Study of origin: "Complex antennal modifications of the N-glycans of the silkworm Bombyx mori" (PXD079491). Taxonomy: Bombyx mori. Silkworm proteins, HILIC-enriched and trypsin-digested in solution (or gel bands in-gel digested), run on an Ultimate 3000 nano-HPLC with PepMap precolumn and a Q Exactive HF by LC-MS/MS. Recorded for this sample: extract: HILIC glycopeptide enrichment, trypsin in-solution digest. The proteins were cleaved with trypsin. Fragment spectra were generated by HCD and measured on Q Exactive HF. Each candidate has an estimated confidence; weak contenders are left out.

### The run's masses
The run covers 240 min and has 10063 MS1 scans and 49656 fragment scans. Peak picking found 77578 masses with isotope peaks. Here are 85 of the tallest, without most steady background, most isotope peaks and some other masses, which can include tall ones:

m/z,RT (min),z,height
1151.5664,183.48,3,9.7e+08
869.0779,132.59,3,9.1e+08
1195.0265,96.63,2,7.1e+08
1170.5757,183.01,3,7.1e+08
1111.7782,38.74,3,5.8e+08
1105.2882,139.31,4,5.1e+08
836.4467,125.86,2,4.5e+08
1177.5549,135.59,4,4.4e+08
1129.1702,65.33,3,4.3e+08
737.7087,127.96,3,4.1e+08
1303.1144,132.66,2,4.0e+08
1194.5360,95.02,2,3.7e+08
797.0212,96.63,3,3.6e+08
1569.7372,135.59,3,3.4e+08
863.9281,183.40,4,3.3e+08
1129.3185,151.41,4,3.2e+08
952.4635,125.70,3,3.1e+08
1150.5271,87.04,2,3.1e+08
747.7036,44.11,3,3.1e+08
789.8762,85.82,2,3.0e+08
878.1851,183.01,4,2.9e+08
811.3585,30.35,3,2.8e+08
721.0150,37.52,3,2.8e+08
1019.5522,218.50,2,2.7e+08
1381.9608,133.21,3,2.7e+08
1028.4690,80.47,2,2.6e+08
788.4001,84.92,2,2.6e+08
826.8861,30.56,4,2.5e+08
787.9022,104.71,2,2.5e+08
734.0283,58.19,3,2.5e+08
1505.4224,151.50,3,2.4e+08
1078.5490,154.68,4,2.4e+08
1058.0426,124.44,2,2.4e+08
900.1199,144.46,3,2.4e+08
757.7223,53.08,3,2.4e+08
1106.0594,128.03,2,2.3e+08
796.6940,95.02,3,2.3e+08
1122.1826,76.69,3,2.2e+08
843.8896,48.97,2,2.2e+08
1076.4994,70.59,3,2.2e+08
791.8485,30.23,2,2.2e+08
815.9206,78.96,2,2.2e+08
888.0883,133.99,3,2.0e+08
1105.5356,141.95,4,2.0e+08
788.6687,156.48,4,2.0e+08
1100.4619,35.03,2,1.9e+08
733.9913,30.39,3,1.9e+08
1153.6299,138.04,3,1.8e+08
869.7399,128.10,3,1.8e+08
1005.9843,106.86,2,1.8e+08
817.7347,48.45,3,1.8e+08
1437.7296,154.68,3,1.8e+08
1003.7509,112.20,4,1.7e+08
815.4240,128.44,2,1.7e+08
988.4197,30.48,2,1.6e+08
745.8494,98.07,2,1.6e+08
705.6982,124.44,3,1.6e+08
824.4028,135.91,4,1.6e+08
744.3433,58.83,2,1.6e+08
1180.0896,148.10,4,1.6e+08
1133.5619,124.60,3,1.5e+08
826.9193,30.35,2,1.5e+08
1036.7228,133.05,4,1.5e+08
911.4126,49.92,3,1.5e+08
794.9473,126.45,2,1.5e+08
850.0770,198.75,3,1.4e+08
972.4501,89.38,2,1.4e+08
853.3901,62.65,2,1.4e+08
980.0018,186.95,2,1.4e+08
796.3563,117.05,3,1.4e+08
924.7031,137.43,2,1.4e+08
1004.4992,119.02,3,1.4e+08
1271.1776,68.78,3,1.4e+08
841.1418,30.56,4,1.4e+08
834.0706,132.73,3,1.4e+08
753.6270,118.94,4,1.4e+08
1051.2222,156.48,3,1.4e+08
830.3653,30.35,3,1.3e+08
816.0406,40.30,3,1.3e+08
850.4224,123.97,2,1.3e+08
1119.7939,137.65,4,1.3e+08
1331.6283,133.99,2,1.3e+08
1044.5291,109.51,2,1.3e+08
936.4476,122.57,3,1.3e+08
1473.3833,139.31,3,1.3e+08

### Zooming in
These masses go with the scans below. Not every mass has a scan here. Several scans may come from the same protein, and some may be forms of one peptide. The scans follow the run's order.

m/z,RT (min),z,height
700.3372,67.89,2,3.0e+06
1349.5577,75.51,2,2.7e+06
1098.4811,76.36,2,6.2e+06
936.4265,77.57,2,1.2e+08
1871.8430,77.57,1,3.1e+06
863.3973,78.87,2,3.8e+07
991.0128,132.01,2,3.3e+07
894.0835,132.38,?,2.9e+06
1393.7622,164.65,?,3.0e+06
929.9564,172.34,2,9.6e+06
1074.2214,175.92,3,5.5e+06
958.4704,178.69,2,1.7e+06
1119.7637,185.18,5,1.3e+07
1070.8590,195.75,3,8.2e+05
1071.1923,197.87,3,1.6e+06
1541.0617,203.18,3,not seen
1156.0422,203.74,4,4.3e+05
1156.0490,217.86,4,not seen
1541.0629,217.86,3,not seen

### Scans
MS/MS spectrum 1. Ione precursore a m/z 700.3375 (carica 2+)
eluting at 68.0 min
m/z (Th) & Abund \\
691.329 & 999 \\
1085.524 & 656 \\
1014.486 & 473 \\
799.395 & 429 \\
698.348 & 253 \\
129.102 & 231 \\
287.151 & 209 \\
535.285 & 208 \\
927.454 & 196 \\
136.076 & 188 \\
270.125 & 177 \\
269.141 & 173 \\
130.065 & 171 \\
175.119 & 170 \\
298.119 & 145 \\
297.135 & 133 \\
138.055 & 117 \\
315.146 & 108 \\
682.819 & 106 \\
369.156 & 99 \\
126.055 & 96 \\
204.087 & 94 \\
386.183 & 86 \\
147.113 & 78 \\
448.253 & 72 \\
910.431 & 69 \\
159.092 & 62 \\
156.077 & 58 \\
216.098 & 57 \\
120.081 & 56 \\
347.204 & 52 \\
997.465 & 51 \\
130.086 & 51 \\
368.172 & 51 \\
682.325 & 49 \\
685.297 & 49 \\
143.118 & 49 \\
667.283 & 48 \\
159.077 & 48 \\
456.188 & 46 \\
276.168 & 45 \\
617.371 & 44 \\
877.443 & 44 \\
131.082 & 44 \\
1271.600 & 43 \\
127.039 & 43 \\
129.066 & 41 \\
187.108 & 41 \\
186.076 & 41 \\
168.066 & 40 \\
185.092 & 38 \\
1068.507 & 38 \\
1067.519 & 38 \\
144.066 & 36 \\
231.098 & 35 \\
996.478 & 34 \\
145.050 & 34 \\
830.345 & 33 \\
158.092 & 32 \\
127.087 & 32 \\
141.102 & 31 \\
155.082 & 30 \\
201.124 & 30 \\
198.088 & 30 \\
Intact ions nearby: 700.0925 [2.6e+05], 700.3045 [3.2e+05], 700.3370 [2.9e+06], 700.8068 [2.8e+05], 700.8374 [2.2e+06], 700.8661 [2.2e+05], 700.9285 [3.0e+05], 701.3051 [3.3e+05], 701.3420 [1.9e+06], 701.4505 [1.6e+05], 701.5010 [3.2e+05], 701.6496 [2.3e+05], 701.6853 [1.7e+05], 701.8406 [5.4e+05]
Top hit: QWASQTYSTATR
Estimated probability: 0.99
Source protein: Collagen IV NC1 domain-containing protein (A0A8R2LTC3)
Ions assigned:
internal AS-CO: 131.082
imm. Y: 136.076
y1-NH3: 158.092
internal AS: 159.077
imm. W: 159.092
y1: 175.119
internal SQ-H2O: 198.088
internal SQ: 216.098
y2: 276.168
a2: 287.151
b2-H2O: 297.135
b2-NH3: 298.119
b2: 315.146
y3: 347.204
b3-H2O: 368.172
b3-NH3: 369.156
b3: 386.183
y4: 448.253
b4-NH3: 456.188
y5: 535.285
b6-NH3: 685.297
precursor-H2O^2: 691.329
y6: 698.348
y7: 799.395
y8-NH3: 910.431
y8: 927.454
y9-H2O: 996.478
y9-NH3: 997.465
y9: 1014.486
y10-H2O: 1067.519
y10: 1085.524
y11: 1271.600

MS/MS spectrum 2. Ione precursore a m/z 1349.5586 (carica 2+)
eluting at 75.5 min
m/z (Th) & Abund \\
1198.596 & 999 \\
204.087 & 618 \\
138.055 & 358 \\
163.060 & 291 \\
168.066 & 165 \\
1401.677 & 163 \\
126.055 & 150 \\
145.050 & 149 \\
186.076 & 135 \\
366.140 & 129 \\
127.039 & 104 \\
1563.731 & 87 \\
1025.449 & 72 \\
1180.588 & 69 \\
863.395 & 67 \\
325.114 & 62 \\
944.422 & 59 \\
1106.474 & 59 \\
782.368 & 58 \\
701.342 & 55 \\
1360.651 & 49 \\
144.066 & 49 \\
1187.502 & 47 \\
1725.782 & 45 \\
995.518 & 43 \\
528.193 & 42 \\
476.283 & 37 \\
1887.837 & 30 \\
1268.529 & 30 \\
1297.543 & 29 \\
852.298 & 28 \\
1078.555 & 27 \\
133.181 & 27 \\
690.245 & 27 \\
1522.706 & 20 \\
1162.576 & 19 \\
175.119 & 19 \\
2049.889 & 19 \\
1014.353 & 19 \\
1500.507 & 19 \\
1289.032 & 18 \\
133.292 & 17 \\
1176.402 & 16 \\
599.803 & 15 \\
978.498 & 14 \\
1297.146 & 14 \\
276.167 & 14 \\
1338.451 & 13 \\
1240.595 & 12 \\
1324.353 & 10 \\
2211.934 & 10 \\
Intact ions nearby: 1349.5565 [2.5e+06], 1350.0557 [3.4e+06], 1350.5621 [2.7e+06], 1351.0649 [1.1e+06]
Top hit: EYN[+1702.5813]ISITR
Estimated probability: 0.90
Source protein: Collagen IV NC1 domain-containing protein (A0A8R2LTC3)
Ions assigned:
oxonium HexNAc fragment: 138.055
oxonium HexNAc fragment: 144.066
oxonium HexNAc-2H2O: 168.066
y1: 175.119
oxonium HexNAc-H2O: 186.076
oxonium HexNAc: 204.087
y2: 276.167
oxonium HexHexNAc: 366.140
y4: 476.283
oxonium Hex2HexNAc: 528.193
Y1^2: 599.803
Y2^2: 701.342
Y3^2: 782.368
Y4^2: 863.395
Y5^2: 944.422
Y0: 995.518
Y1: 1198.596
Y2: 1401.677
Y3: 1563.731
Y4: 1725.782
Y5: 1887.837

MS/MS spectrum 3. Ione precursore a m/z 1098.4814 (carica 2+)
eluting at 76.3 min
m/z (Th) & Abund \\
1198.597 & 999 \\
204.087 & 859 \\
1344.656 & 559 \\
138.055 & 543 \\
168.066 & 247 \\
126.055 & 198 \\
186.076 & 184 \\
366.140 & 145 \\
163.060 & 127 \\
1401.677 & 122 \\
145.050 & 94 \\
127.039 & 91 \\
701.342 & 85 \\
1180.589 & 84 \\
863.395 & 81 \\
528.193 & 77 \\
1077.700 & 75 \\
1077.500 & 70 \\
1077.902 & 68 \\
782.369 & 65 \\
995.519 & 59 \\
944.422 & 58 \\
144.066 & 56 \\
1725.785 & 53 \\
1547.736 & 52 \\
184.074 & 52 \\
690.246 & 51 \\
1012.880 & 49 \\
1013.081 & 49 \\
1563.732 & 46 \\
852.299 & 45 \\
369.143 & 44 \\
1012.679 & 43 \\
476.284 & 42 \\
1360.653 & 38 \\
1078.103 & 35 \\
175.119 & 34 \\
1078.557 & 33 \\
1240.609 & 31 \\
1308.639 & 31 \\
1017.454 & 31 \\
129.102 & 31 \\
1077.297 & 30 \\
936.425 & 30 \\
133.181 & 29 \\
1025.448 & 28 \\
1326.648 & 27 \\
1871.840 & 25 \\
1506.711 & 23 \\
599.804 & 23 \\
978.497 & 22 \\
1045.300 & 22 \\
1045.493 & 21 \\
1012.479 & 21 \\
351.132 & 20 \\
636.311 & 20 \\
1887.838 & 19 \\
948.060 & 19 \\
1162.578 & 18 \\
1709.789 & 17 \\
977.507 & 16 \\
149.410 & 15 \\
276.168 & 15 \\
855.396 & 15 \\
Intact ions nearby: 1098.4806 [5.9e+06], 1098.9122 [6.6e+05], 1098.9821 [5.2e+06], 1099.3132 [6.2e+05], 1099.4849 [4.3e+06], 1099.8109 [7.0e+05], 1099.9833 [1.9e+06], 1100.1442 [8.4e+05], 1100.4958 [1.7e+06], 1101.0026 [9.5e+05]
Top hit: EYN[+1200.4280]ISITR
Estimated probability: 0.90
Source protein: Collagen IV NC1 domain-containing protein (A0A8R2LTC3)
Ions assigned:
oxonium HexNAc fragment: 138.055
oxonium HexNAc fragment: 144.066
oxonium HexNAc-2H2O: 168.066
y1: 175.119
oxonium HexNAc-H2O: 186.076
oxonium HexNAc: 204.087
y2: 276.168
oxonium HexHexNAc: 366.140
y4: 476.284
oxonium Hex2HexNAc: 528.193
Y1^2: 599.804
Y2^2: 701.342
Y3^2: 782.369
Y4^2: 863.395
Y5^2: 944.422
Y0: 995.519
Y1: 1198.597
Y1+Fuc: 1344.656
Y2: 1401.677
Y2+Fuc: 1547.736
Y3: 1563.732
Y4: 1725.785
Y5: 1887.838

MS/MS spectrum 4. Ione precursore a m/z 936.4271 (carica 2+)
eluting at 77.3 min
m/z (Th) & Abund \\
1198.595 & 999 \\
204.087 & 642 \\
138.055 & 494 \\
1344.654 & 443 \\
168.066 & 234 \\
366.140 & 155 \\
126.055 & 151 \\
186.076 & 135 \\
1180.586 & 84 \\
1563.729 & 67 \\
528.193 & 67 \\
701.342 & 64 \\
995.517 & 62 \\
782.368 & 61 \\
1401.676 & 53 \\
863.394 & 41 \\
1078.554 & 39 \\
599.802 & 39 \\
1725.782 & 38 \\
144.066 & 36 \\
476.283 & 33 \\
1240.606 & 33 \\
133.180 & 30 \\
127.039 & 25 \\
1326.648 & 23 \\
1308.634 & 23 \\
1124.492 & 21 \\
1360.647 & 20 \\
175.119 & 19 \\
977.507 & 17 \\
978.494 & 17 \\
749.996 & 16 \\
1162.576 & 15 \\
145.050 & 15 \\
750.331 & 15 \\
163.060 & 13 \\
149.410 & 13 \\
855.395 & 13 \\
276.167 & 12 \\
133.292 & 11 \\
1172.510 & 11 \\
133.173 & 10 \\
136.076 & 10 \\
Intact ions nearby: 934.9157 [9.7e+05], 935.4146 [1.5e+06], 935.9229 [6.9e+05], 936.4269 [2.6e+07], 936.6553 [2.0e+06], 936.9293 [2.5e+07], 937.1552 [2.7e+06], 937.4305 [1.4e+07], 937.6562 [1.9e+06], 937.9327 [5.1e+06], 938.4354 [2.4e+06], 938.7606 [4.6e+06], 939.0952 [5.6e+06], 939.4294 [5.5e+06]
Top hit: EYN[+876.3223]ISITR
Estimated probability: 0.90
Source protein: Collagen IV NC1 domain-containing protein (A0A8R2LTC3)
Ions assigned:
imm. Y: 136.076
oxonium HexNAc fragment: 138.055
oxonium HexNAc fragment: 144.066
oxonium HexNAc-2H2O: 168.066
y1: 175.119
oxonium HexNAc-H2O: 186.076
oxonium HexNAc: 204.087
y2: 276.167
oxonium HexHexNAc: 366.140
y4: 476.283
oxonium Hex2HexNAc: 528.193
Y1^2: 599.802
Y2^2: 701.342
Y3^2: 782.368
Y4^2: 863.394
Y0: 995.517
Y1: 1198.595
Y1+Fuc: 1344.654
Y2: 1401.676
Y3: 1563.729
Y4: 1725.782

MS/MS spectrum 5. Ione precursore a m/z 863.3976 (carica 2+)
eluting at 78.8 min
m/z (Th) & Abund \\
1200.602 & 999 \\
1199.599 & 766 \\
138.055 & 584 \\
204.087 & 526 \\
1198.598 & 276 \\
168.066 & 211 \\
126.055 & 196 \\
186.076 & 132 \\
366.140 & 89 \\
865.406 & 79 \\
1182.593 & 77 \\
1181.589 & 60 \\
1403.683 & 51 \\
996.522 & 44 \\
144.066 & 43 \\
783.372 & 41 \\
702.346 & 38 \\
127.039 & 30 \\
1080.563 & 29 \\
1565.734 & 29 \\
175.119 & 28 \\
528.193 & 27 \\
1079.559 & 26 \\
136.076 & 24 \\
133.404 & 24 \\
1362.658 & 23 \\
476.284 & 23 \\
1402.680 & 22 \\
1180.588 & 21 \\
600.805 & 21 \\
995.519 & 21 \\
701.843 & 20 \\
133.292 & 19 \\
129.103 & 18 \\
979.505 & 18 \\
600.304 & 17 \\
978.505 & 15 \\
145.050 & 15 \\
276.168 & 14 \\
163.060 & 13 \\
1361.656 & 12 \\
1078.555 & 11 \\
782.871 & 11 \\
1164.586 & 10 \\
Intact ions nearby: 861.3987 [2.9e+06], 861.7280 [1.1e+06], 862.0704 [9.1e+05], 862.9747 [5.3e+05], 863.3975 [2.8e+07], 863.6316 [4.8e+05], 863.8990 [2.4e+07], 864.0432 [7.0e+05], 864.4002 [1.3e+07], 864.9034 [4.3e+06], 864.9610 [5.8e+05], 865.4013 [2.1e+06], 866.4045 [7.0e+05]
Top hit: EYN[+730.2644]ISITR
Estimated probability: 0.90
Source protein: Collagen IV NC1 domain-containing protein (A0A8R2LTC3)
Ions assigned:
imm. Y: 136.076
oxonium HexNAc fragment: 138.055
oxonium HexNAc fragment: 144.066
oxonium HexNAc-2H2O: 168.066
y1: 175.119
oxonium HexNAc-H2O: 186.076
oxonium HexNAc: 204.087
y2: 276.168
oxonium HexHexNAc: 366.140
y4: 476.284
oxonium Hex2HexNAc: 528.193
b6-H2O: 702.346
Y0: 995.519
Y1: 1198.598

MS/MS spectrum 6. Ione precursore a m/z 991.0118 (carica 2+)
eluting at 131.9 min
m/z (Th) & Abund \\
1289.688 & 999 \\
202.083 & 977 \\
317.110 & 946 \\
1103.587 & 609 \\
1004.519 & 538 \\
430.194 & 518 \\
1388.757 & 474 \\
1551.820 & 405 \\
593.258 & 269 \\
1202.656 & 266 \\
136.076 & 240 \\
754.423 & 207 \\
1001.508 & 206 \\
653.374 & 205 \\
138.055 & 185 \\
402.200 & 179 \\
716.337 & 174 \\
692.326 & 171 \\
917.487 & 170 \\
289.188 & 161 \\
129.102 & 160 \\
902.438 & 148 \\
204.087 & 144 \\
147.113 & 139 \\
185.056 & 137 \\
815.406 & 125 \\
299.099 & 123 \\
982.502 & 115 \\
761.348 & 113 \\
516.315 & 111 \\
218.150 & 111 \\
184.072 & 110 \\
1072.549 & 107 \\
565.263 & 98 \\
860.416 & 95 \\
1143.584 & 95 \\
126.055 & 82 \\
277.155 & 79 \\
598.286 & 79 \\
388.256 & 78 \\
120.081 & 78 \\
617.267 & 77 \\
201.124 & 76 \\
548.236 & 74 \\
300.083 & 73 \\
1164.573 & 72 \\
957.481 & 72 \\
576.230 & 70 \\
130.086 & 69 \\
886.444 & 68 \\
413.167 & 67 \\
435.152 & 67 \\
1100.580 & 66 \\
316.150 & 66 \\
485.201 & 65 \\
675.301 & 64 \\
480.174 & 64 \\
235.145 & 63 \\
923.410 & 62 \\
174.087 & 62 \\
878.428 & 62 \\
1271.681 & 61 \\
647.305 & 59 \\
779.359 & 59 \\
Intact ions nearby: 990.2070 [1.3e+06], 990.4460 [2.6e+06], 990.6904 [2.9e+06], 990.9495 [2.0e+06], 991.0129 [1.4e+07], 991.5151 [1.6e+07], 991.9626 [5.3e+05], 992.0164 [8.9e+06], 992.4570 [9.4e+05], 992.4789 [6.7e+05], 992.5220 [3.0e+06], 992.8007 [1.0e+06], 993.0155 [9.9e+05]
Top hit: NSDIYVSVVSYTHQVAAK
Estimated probability: 0.99
Source protein: Rab GDP dissociation inhibitor (101738804, A0A8R2ANU0)
Ions assigned:
y1-H2O: 129.102
y1-NH3: 130.086
imm. Y: 136.076
y1: 147.113
a2: 174.087
b2-H2O: 184.072
b2-NH3: 185.056
y2-NH3: 201.124
b2: 202.083
y2: 218.150
internal IY: 277.155
y3: 289.188
b3-H2O: 299.099
b3-NH3: 300.083
internal SDI: 316.150
b3: 317.110
y4: 388.256
a4: 402.200
b4-NH3: 413.167
b4: 430.194
y5: 516.315
a5: 565.263
b5-NH3: 576.230
b5: 593.258
y6: 653.374
b6-NH3: 675.301
b6: 692.326
y7: 754.423
b7-H2O: 761.348
b7: 779.359
b8-H2O: 860.416
b8: 878.428
y8: 917.487
precursor-NH3^2: 982.502
y9: 1004.519
y10: 1103.587
y11: 1202.656
y12-H2O: 1271.681
y12: 1289.688
y13: 1388.757
y14: 1551.820

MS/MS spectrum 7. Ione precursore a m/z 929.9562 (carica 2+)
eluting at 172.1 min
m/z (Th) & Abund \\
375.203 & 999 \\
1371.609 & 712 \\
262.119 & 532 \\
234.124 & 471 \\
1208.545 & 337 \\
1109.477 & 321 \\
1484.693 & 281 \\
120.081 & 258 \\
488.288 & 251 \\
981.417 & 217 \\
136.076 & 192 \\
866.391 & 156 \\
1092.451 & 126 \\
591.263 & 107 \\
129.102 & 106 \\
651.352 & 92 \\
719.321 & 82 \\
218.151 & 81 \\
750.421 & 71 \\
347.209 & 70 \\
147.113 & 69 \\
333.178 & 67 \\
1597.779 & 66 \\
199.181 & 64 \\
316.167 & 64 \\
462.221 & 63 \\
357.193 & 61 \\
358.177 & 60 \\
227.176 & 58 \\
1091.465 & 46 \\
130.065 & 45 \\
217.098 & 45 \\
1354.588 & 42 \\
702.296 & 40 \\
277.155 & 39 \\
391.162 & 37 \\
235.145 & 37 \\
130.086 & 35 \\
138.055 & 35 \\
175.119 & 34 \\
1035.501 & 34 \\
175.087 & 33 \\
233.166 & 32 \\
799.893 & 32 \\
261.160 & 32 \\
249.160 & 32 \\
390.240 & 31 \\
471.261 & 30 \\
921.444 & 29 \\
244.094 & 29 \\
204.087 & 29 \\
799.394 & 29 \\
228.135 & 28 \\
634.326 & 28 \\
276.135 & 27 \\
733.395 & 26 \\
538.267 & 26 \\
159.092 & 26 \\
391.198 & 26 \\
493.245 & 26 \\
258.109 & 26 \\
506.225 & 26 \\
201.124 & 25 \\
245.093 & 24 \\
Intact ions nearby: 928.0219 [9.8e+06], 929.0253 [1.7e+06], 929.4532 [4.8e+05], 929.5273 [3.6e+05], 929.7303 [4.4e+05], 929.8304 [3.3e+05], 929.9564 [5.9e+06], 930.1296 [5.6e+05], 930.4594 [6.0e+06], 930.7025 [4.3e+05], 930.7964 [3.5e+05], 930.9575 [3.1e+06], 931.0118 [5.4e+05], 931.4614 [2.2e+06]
Top hit: NFLIYVQDFQEEDAK
Estimated probability: 0.99
Source protein: Rab GDP dissociation inhibitor (101738804, A0A8R2ANU0)
Ions assigned:
imm. F: 120.081
y1-H2O: 129.102
y1-NH3: 130.086
imm. Y: 136.076
y1: 147.113
internal LI-CO: 199.181
y2-NH3: 201.124
y2: 218.151
internal LI: 227.176
internal VQ: 228.135
internal FL-CO: 233.166
a2: 234.124
internal QD: 244.094
b2-NH3: 245.093
internal IY-CO: 249.160
internal QE: 258.109
internal FL: 261.160
b2: 262.119
internal FQ: 276.135
internal IY: 277.155
y3: 333.178
a3: 347.209
b3-H2O: 357.193
b3-NH3: 358.177
b3: 375.203
internal LIY: 390.240
internal QDF: 391.162
internal YVQ: 391.198
y4: 462.221
b4-NH3: 471.261
b4: 488.288
internal YVQD: 506.225
y5: 591.263
b5-NH3: 634.326
b5: 651.352
y6-NH3: 702.296
y6: 719.321
b6-NH3: 733.395
b6: 750.421
y13^2: 799.394
y13^2 iso1: 799.893
y7: 866.391
y8: 981.417
y9-H2O: 1091.465
y9-NH3: 1092.451
y9: 1109.477
y10: 1208.545
y11-NH3: 1354.588
y11: 1371.609
y12: 1484.693
y13: 1597.779

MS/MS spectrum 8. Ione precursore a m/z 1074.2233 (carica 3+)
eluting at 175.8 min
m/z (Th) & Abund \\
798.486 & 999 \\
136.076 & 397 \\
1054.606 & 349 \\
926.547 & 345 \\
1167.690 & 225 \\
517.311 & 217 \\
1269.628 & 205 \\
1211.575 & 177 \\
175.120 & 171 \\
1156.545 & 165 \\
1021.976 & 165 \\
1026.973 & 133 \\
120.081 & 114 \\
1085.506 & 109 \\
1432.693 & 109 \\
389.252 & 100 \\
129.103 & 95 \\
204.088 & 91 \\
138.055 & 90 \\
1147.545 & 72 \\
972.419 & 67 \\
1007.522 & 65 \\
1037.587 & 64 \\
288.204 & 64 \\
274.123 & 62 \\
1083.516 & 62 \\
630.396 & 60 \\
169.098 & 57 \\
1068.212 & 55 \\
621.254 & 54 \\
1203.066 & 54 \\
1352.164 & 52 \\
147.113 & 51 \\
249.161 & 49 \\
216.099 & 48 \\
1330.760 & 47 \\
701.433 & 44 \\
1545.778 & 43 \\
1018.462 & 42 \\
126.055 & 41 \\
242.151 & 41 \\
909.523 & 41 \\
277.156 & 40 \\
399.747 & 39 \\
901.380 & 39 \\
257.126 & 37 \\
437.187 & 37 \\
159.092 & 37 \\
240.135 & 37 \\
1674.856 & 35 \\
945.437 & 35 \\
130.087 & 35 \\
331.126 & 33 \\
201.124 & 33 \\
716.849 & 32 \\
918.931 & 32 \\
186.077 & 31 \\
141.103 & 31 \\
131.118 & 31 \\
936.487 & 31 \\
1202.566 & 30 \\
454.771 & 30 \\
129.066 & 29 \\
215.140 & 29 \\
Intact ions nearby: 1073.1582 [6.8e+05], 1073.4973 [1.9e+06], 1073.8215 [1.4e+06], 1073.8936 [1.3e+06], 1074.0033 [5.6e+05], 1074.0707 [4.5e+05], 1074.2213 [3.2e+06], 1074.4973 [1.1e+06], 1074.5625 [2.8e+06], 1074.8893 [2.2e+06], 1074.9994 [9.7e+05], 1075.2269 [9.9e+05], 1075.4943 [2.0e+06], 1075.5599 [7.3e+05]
Top hit: NTQDFTGHALALYLDDNYLQQPAIQTIR via the M+1 peak
Estimated probability: 0.99
Source protein: Rab GDP dissociation inhibitor (101738804, A0A8R2ANU0)
Ions assigned:
imm. F: 120.081
imm. Y: 136.076
internal PA-CO: 141.103
internal PA: 169.098
y1: 175.120
internal TI: 215.140
b2: 216.099
internal LQ: 242.151
internal LY-CO: 249.161
internal QQ: 257.126
internal LY: 277.156
y2: 288.204
y3: 389.252
y7^2: 399.747
y8-H2O^2: 454.771
y4: 517.311
y5: 630.396
y6: 701.433
b13^2: 716.849
y7: 798.486
b8: 901.380
y8-NH3: 909.523
y8: 926.547
b17^2: 945.437
b9: 972.419
b18-NH3^2: 1018.462
b18^2: 1026.973
y9-NH3: 1037.587
y9: 1054.606
precursor-NH3^3: 1068.212
b19^2: 1083.516
b10: 1085.506
b20^2: 1147.545
b11: 1156.545
y10: 1167.690
b21-H2O^2: 1202.566
b21-NH3^2: 1203.066
b21^2: 1211.575
b12: 1269.628
y11: 1330.760
b24^2: 1352.164
b13: 1432.693
b14: 1545.778
y14: 1674.856

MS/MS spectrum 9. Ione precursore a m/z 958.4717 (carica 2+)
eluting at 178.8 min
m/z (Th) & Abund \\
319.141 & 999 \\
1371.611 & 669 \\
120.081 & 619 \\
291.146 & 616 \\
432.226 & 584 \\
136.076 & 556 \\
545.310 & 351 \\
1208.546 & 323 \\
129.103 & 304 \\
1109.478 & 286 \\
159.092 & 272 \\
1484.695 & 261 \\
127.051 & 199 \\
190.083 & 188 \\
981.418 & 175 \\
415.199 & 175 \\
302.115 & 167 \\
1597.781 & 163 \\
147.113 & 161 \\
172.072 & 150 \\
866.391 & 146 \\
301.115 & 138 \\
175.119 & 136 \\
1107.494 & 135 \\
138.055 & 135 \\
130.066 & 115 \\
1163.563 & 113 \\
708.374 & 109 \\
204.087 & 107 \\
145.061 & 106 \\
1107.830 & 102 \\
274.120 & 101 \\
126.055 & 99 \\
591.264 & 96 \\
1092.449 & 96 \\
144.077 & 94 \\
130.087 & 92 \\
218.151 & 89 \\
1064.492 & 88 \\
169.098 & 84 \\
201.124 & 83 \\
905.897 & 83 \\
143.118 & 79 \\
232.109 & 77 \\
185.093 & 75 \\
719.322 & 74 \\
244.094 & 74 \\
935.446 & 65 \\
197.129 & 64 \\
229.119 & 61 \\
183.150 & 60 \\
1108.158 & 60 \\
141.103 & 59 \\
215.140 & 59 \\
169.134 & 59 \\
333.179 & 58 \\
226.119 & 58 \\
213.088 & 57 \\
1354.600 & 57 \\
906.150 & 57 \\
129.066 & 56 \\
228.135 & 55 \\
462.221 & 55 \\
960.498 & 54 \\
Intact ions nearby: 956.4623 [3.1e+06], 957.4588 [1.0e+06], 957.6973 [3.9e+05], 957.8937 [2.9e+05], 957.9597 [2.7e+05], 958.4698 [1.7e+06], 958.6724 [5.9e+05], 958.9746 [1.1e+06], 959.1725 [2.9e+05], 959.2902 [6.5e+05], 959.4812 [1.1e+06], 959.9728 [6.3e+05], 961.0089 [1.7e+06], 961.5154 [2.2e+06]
Relative to scan 7, the neutral mass is about 57.03 Da heavier. Shared peaks include that scan's y6, y7, y8, y9, y10, y11, y12 and y13. Shifted by that mass: scan 7's b2 to 319.141, b3 to 432.226, b4 to 545.310, b5 to 708.374.
Top hit: [+57.0215]-NFLIYVQDFQEEDAK
Estimated probability: 0.85
Source protein: Rab GDP dissociation inhibitor (101738804, A0A8R2ANU0)
Ions assigned:
imm. F: 120.081
y1-H2O: 129.103
y1-NH3: 130.087
imm. Y: 136.076
a1: 144.077
y1: 147.113
b1: 172.072
y2-NH3: 201.124
y2: 218.151
internal VQ: 228.135
internal QD: 244.094
a2: 291.146
b2-NH3: 302.115
b2: 319.141
y3: 333.179
b3-NH3: 415.199
b3: 432.226
y4: 462.221
b4: 545.310
y5: 591.264
b5: 708.374
y6: 719.322
y7: 866.391
y8: 981.418
y9-NH3: 1092.449
y9: 1109.478
y10: 1208.546
y11: 1371.611
y12: 1484.695
y13: 1597.781

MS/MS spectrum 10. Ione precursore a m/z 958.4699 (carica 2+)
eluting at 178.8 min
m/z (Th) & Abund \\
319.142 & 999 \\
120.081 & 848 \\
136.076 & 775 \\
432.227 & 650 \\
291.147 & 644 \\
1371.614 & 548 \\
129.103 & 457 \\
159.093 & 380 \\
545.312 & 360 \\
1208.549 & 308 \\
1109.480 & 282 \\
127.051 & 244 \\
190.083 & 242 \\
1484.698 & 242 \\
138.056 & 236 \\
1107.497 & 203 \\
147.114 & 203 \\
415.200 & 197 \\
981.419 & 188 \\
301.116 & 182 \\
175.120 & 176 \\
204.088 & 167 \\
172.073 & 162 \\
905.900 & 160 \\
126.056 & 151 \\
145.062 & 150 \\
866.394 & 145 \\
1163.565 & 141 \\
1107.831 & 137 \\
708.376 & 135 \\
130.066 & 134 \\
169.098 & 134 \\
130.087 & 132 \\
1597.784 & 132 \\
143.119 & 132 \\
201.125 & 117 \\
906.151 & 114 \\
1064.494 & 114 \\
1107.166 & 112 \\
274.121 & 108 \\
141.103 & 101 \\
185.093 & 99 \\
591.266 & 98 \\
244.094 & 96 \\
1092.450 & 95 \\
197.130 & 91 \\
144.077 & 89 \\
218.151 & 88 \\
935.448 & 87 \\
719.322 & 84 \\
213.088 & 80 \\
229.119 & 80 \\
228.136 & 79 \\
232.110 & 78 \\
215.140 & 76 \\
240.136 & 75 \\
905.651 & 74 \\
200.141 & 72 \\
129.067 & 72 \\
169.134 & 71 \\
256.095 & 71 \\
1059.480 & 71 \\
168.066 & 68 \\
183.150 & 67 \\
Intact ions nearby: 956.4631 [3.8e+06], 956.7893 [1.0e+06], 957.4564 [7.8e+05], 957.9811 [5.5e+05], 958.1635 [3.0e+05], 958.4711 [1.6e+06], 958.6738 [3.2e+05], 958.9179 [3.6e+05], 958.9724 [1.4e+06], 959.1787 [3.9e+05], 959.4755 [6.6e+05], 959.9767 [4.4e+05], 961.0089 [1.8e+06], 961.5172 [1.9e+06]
Same precursor as scan 9 and at about the same time. The peaks in common include that scan's y6, y7, y8, y9, y10, y11, y12 and y13.
Top hit: [+57.0215]-NFLIYVQDFQEEDAK
Estimated probability: 0.90
Source protein: Rab GDP dissociation inhibitor (101738804, A0A8R2ANU0)
Ions assigned:
imm. F: 120.081
y1-H2O: 129.103
y1-NH3: 130.087
imm. Y: 136.076
a1: 144.077
y1: 147.114
b1: 172.073
y2-H2O: 200.141
y2-NH3: 201.125
y2: 218.151
internal VQ: 228.136
internal QD: 244.094
a2: 291.147
b2: 319.142
b3-NH3: 415.200
b3: 432.227
b4: 545.312
y5: 591.266
b5: 708.376
y6: 719.322
y7: 866.394
y8: 981.419
y9-NH3: 1092.450
y9: 1109.480
y10: 1208.549
y11: 1371.614
y12: 1484.698
y13: 1597.784

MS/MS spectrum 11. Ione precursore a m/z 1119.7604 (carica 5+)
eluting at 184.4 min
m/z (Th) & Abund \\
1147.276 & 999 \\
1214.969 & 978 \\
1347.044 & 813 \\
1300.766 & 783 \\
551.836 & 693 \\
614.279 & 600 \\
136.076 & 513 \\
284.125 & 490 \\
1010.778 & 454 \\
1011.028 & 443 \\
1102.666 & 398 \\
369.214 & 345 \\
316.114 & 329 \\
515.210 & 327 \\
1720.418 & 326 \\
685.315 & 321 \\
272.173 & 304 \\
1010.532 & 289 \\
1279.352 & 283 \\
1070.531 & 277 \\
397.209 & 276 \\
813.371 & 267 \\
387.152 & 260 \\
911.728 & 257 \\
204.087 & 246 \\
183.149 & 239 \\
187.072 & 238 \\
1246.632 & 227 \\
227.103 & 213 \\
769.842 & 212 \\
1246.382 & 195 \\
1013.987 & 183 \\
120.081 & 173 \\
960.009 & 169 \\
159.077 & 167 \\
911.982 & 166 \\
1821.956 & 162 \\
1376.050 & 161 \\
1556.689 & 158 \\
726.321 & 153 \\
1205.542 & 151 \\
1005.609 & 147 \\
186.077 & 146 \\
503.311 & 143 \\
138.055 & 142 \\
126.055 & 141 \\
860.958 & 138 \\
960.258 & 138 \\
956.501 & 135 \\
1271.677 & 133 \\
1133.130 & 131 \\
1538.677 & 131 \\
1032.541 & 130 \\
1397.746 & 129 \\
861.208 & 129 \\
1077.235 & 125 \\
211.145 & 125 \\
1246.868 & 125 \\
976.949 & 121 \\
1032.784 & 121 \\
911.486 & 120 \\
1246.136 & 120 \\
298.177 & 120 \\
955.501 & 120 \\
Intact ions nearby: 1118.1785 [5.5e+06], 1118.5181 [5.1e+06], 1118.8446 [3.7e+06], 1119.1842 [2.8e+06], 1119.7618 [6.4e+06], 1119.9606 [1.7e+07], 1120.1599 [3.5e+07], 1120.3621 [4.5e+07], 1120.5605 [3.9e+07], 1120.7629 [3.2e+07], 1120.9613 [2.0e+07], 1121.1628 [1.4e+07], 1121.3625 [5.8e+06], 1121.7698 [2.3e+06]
Top hit: not identified

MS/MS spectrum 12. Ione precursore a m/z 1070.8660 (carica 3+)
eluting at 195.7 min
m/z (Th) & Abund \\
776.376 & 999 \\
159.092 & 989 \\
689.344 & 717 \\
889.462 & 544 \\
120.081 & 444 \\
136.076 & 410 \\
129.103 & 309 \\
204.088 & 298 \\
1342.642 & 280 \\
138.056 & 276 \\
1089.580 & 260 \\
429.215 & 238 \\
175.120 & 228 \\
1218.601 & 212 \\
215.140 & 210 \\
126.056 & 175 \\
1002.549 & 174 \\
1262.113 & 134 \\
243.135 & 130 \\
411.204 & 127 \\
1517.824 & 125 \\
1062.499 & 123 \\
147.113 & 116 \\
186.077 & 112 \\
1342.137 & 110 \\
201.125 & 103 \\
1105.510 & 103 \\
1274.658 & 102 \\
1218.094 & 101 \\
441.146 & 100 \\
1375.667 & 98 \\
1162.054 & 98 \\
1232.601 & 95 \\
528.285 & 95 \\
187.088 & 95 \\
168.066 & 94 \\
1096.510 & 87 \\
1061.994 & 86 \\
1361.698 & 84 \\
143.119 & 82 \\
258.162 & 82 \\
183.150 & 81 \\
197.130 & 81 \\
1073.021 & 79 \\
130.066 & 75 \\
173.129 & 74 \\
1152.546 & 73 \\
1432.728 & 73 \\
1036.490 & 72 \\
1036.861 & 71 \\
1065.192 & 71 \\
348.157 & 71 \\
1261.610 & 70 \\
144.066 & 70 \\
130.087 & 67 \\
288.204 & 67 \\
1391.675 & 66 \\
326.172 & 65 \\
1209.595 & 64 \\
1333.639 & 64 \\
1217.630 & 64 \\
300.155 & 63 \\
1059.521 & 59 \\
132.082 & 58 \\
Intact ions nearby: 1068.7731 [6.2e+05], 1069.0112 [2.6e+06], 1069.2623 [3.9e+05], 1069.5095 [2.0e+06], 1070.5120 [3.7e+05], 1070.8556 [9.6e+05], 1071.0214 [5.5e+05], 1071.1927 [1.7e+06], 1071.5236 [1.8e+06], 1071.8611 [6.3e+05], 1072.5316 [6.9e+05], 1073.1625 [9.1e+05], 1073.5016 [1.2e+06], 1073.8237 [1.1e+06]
Top hit: ELWVGYSFLMHTAGADASGQSLISPGSC[+57.0215]LR
Estimated probability: 0.90
Source protein: Collagen IV NC1 domain-containing protein (A0A8R2LTC3)
Ions assigned:
imm. F: 120.081
imm. Y: 136.076
imm. W: 159.092
internal SL-CO: 173.129
y1: 175.120
internal SL: 201.125
a2: 215.140
b2: 243.135
y2: 288.204
b3-H2O: 411.204
b3: 429.215
b4: 528.285
y6: 689.344
y7: 776.376
y8: 889.462
y9: 1002.549
y10: 1089.580
b22-H2O^2: 1152.546
y11: 1217.630
b23^2: 1218.094
b23^2 iso1: 1218.601
b24^2: 1261.610
b24^2 iso1: 1262.113
y12: 1274.658
y26^2: 1342.137
y26^2 iso1: 1342.642
y13: 1361.698
y27^2: 1391.675
y14: 1432.728

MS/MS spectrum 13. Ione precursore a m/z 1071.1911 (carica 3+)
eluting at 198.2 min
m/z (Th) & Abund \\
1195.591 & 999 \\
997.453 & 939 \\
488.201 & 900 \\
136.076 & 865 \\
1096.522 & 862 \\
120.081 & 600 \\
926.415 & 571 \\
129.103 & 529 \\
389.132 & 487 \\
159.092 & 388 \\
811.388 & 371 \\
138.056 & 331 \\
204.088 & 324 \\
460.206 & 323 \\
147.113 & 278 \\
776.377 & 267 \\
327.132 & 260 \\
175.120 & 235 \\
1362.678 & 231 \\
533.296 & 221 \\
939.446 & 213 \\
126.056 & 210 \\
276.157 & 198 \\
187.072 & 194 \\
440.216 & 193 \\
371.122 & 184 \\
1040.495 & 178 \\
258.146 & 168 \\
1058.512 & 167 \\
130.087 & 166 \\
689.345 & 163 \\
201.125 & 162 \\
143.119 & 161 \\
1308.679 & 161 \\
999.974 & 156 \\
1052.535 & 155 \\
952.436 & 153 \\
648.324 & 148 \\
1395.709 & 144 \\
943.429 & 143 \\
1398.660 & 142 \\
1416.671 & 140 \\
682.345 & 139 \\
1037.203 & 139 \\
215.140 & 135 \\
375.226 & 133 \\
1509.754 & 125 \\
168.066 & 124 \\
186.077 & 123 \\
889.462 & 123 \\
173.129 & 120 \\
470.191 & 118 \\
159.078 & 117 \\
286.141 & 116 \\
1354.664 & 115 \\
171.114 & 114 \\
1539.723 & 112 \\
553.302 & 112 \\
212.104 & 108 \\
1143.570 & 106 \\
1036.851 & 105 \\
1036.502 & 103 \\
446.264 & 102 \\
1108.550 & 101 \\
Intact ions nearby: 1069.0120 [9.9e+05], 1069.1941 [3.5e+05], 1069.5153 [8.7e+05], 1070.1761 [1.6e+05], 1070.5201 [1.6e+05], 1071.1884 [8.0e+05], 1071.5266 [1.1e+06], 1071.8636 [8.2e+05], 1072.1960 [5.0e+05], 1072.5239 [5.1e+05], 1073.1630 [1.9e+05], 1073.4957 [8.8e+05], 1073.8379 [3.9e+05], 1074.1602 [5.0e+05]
Top hit: ELWVGYSFLMHTAGADASGQSLISPGSC[+57.0215]LR via the M+1 peak
Estimated probability: 0.50
Competing matches: ELWVGYSFLMHTAGADASGQ[+0.9840]SLISPGSC[+57.0215]LR (confidence 0.10)
The 1 Da shift has two readings: isotope or deamidation.
Source protein: Collagen IV NC1 domain-containing protein (A0A8R2LTC3), if the peptide is right
Ions assigned, taking the likeliest candidate:
imm. F: 120.081
imm. Y: 136.076
imm. W: 159.092
y1: 175.120
a2: 215.140
y6: 689.345
y7: 776.377
y8: 889.462
y21^2: 1058.512

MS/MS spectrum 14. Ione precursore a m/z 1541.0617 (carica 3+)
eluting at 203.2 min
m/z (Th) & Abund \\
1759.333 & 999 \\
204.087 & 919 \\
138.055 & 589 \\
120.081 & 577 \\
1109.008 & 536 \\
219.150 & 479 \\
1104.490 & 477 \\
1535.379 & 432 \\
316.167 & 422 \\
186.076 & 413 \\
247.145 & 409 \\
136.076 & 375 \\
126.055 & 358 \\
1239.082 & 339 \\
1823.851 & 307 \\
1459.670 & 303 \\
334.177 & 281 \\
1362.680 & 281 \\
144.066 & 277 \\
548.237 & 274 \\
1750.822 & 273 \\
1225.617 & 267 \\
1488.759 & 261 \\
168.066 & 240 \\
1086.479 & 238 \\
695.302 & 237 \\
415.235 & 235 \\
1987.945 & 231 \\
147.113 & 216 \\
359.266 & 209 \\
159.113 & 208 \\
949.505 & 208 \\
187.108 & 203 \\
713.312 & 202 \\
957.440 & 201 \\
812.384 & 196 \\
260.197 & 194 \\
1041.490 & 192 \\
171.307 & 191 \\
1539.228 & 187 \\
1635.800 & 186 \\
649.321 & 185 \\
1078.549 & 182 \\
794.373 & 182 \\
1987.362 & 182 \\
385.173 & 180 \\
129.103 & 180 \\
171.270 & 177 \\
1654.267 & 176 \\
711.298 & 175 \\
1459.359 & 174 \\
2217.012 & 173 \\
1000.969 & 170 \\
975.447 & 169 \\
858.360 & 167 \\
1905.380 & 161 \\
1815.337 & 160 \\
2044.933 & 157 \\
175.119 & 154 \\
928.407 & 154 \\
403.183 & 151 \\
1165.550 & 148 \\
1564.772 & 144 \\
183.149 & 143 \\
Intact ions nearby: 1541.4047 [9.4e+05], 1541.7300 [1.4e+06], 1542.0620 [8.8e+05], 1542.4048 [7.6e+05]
Top hit: FVSVTDYYEPIDDGSQSQIFISESYDATTHFETTC[+57.0215]LDVLK
Estimated probability: 0.99
Source protein: Rab GDP dissociation inhibitor (101738804, A0A8R2ANU0)
Ions assigned:
imm. F: 120.081
y1-H2O: 129.103
imm. Y: 136.076
y1: 147.113
internal VS-CO: 159.113
internal VS: 187.108
a2: 219.150
b2: 247.145
y2: 260.197
b3-H2O: 316.167
b3: 334.177
y3: 359.266
internal SVTD: 403.183
b4-H2O: 415.235
b6: 649.321
b7-H2O: 794.373
b7: 812.384
y8: 949.505
b8: 975.447
y17^2: 1000.969
y9: 1078.549
b9-H2O: 1086.479
b9: 1104.490
y19^2: 1109.008
y20^2: 1165.550
y10: 1225.617
y21^2: 1239.082
y11: 1362.680
precursor-NH3^3: 1535.379
y27^2: 1539.228
y13: 1564.772
y14: 1635.800
y29^2: 1654.267
y15: 1750.822
y31^2: 1759.333
y32-NH3^2: 1815.337
y32^2: 1823.851
y33^2: 1905.380
y19: 2217.012

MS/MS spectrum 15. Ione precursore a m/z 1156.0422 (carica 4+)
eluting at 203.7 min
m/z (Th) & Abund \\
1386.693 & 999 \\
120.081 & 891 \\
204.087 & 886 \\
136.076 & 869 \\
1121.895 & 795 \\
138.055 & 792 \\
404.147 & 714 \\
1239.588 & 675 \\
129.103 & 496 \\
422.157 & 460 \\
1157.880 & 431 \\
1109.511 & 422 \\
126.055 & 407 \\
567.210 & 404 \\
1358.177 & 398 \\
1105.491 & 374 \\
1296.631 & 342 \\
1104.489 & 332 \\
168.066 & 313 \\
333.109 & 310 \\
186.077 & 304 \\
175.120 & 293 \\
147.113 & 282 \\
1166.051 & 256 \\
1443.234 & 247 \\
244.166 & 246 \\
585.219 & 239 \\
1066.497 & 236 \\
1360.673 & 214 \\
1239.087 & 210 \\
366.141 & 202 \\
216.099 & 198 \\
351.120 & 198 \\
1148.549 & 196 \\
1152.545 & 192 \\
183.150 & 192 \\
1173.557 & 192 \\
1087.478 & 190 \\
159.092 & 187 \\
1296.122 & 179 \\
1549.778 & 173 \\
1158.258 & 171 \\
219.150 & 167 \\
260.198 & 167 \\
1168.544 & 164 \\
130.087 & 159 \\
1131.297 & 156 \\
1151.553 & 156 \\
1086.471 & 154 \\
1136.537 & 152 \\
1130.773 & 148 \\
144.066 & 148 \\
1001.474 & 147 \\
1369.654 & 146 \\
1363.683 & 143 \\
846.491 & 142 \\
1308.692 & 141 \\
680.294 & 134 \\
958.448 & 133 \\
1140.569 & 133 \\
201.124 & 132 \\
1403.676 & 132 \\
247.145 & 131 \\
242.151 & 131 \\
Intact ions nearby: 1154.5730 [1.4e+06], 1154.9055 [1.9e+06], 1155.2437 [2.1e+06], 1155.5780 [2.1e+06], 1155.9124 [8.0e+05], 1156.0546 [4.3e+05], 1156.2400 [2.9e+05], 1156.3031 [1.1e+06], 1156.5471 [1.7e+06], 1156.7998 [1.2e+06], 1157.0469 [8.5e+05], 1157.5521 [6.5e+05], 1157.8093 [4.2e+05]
Same neutral mass as scan 14, at another charge. The peaks in common include scan 14's b2, b9, y1, y2 and y21^2.
Top hit: FVSVTDYYEPIDDGSQSQIFISESYDATTHFETTC[+57.0215]LDVLK
Estimated probability: 0.60
Source protein: Rab GDP dissociation inhibitor (101738804, A0A8R2ANU0), if the peptide is right
Ions assigned:
imm. F: 120.081
y1-H2O: 129.103
y1-NH3: 130.087
imm. Y: 136.076
y1: 147.113
a2: 219.150
b2: 247.145
y2: 260.198
b9: 1104.489
b9 iso1: 1105.491
y21^2: 1239.087
b11-H2O: 1296.631

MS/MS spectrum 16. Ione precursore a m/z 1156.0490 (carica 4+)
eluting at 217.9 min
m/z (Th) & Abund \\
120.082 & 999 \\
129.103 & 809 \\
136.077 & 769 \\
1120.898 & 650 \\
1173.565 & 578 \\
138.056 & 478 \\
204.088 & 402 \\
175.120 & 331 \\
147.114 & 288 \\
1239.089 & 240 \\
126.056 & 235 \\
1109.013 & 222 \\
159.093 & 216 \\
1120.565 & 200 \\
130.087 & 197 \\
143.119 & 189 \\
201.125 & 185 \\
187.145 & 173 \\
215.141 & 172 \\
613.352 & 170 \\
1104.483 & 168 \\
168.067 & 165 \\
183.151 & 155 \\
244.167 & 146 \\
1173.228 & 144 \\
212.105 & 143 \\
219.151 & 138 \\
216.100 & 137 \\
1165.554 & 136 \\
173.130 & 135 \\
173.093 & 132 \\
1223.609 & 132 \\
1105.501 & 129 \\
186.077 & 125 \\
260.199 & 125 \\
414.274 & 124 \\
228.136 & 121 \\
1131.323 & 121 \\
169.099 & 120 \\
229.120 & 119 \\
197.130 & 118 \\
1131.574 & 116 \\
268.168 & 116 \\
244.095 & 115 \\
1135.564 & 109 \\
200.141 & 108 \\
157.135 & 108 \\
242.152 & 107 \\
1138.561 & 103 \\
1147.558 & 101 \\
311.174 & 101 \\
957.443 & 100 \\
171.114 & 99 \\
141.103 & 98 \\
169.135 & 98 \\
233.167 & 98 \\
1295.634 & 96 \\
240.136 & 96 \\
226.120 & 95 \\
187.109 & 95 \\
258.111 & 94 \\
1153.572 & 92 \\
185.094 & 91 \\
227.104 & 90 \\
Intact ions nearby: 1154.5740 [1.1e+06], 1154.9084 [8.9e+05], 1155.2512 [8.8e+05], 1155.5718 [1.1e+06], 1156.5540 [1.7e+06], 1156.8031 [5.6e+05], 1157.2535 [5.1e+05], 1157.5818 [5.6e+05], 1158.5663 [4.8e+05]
Same neutral mass as scan 14, in a different charge state, but 15 min later. Shared peaks include scan 14's y1, y2, y19^2, y20^2 and y21^2.
Top hit: FVSVTDYYEPIDDGSQSQIFISESYDATTHFETTC[+57.0215]LDVLK
Estimated probability: 0.60
Source protein: Rab GDP dissociation inhibitor (101738804, A0A8R2ANU0), if the peptide is right
Ions assigned:
imm. F: 120.082
y1-H2O: 129.103
y1-NH3: 130.087
imm. Y: 136.077
y1: 147.114
a2: 219.151
y2: 260.199
y19^2: 1109.013
y20^2: 1165.554
y31^3: 1173.228
y31^3 iso1: 1173.565
y21^2: 1239.089
y22^2: 1295.634

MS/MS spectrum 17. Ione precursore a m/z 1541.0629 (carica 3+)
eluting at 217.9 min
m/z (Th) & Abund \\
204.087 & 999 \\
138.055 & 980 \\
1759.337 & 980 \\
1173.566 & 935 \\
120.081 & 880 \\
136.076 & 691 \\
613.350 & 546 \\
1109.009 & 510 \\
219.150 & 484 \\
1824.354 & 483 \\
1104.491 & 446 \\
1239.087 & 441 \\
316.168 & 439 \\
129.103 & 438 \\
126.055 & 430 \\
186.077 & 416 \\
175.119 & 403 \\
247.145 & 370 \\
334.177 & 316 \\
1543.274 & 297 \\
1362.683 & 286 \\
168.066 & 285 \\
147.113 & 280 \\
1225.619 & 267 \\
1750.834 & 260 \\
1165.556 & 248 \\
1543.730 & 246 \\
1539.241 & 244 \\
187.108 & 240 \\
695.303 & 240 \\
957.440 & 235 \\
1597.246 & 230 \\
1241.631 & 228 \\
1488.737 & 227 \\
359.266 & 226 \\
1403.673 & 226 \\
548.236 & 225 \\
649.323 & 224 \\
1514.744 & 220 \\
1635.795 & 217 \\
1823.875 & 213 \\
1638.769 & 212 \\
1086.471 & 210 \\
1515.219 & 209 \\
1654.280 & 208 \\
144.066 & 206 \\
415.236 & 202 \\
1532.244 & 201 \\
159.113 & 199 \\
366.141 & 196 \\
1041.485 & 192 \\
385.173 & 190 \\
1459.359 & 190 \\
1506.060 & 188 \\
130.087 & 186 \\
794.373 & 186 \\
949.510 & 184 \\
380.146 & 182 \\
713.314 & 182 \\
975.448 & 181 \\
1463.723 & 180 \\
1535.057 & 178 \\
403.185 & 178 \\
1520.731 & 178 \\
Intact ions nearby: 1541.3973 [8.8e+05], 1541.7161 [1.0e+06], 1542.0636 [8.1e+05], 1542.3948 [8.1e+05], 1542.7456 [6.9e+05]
The same precursor as scan 14, but 15 min later. The peaks in common include that scan's y15, y19^2, y20^2, y21^2, y27^2, y29^2, y31^2 and y32^2.
Top hit: FVSVTDYYEPIDDGSQSQIFISESYDATTHFETTC[+57.0215]LDVLK
Estimated probability: 0.90
Source protein: Rab GDP dissociation inhibitor (101738804, A0A8R2ANU0)
Ions assigned:
imm. F: 120.081
y1-H2O: 129.103
y1-NH3: 130.087
imm. Y: 136.076
y1: 147.113
internal VS-CO: 159.113
internal VS: 187.108
a2: 219.150
b2: 247.145
b3-H2O: 316.168
b3: 334.177
y3: 359.266
internal TDY: 380.146
internal SVTD: 403.185
b4-H2O: 415.236
b6: 649.323
b7-H2O: 794.373
y8: 949.510
y16^2: 957.440
b8: 975.448
b9-H2O: 1086.471
b9: 1104.491
y19^2: 1109.009
y20^2: 1165.556
y10: 1225.619
y21^2: 1239.087
y11: 1362.683
y12: 1463.723
precursor-H2O^3: 1535.057
y27^2: 1539.241
y14: 1635.795
y29^2: 1654.280
y15: 1750.834
y31^2: 1759.337
y32^2: 1823.875

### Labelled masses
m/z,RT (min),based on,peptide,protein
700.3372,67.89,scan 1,QWASQTYSTATR,Collagen IV NC1 domain-containing protein (A0A8R2LTC3)
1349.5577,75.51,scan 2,EYN[+1702.5813]ISITR,Collagen IV NC1 domain-containing protein (A0A8R2LTC3)
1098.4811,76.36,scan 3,EYN[+1200.4280]ISITR,Collagen IV NC1 domain-containing protein (A0A8R2LTC3)
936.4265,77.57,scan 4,EYN[+876.3223]ISITR,Collagen IV NC1 domain-containing protein (A0A8R2LTC3)
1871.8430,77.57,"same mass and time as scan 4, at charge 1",EYN[+876.3223]ISITR,Collagen IV NC1 domain-containing protein (A0A8R2LTC3)
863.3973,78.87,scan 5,EYN[+730.2644]ISITR,Collagen IV NC1 domain-containing protein (A0A8R2LTC3)
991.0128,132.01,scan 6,NSDIYVSVVSYTHQVAAK,Rab GDP dissociation inhibitor (A0A8R2ANU0)
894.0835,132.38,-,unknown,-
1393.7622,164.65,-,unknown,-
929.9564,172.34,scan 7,NFLIYVQDFQEEDAK,Rab GDP dissociation inhibitor (A0A8R2ANU0)
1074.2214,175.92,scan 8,NTQDFTGHALALYLDDNYLQQPAIQTIR via the M+1 peak,Rab GDP dissociation inhibitor (A0A8R2ANU0)
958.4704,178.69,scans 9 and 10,[+57.0215]-NFLIYVQDFQEEDAK,Rab GDP dissociation inhibitor (A0A8R2ANU0)
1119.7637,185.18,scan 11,unknown,-
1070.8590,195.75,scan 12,ELWVGYSFLMHTAGADASGQSLISPGSC[+57.0215]LR,Collagen IV NC1 domain-containing protein (A0A8R2LTC3)
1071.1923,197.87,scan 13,ELWVGYSFLMHTAGADASGQSLISPGSC[+57.0215]LR via the M+1 peak (only a guess),"Collagen IV NC1 domain-containing protein (A0A8R2LTC3), if the peptide is right"
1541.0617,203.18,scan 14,FVSVTDYYEPIDDGSQSQIFISESYDATTHFETTC[+57.0215]LDVLK,Rab GDP dissociation inhibitor (A0A8R2ANU0)
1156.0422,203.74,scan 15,FVSVTDYYEPIDDGSQSQIFISESYDATTHFETTC[+57.0215]LDVLK (uncertain),"Rab GDP dissociation inhibitor (A0A8R2ANU0), if the peptide is right"
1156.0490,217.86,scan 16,FVSVTDYYEPIDDGSQSQIFISESYDATTHFETTC[+57.0215]LDVLK (uncertain),"Rab GDP dissociation inhibitor (A0A8R2ANU0), if the peptide is right"
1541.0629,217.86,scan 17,FVSVTDYYEPIDDGSQSQIFISESYDATTHFETTC[+57.0215]LDVLK,Rab GDP dissociation inhibitor (A0A8R2ANU0)

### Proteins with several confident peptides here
- Scans 1, 2, 3, 4, 5 and 12: 3 peptides of Collagen IV NC1 domain-containing protein (A0A8R2LTC3). These scans cover residues 252-259, 1660-1689 and 1750-1761 of its 1806 residues. Scan 13 may belong here too.
- Scans 6, 7, 8, 9, 10, 14 and 17: 4 peptides of Rab GDP dissociation inhibitor (101738804, A0A8R2ANU0). These scans cover residues 141-155, 179-206, 329-346 and 380-419 of its 443 residues. Scans 15 and 16 may belong here too.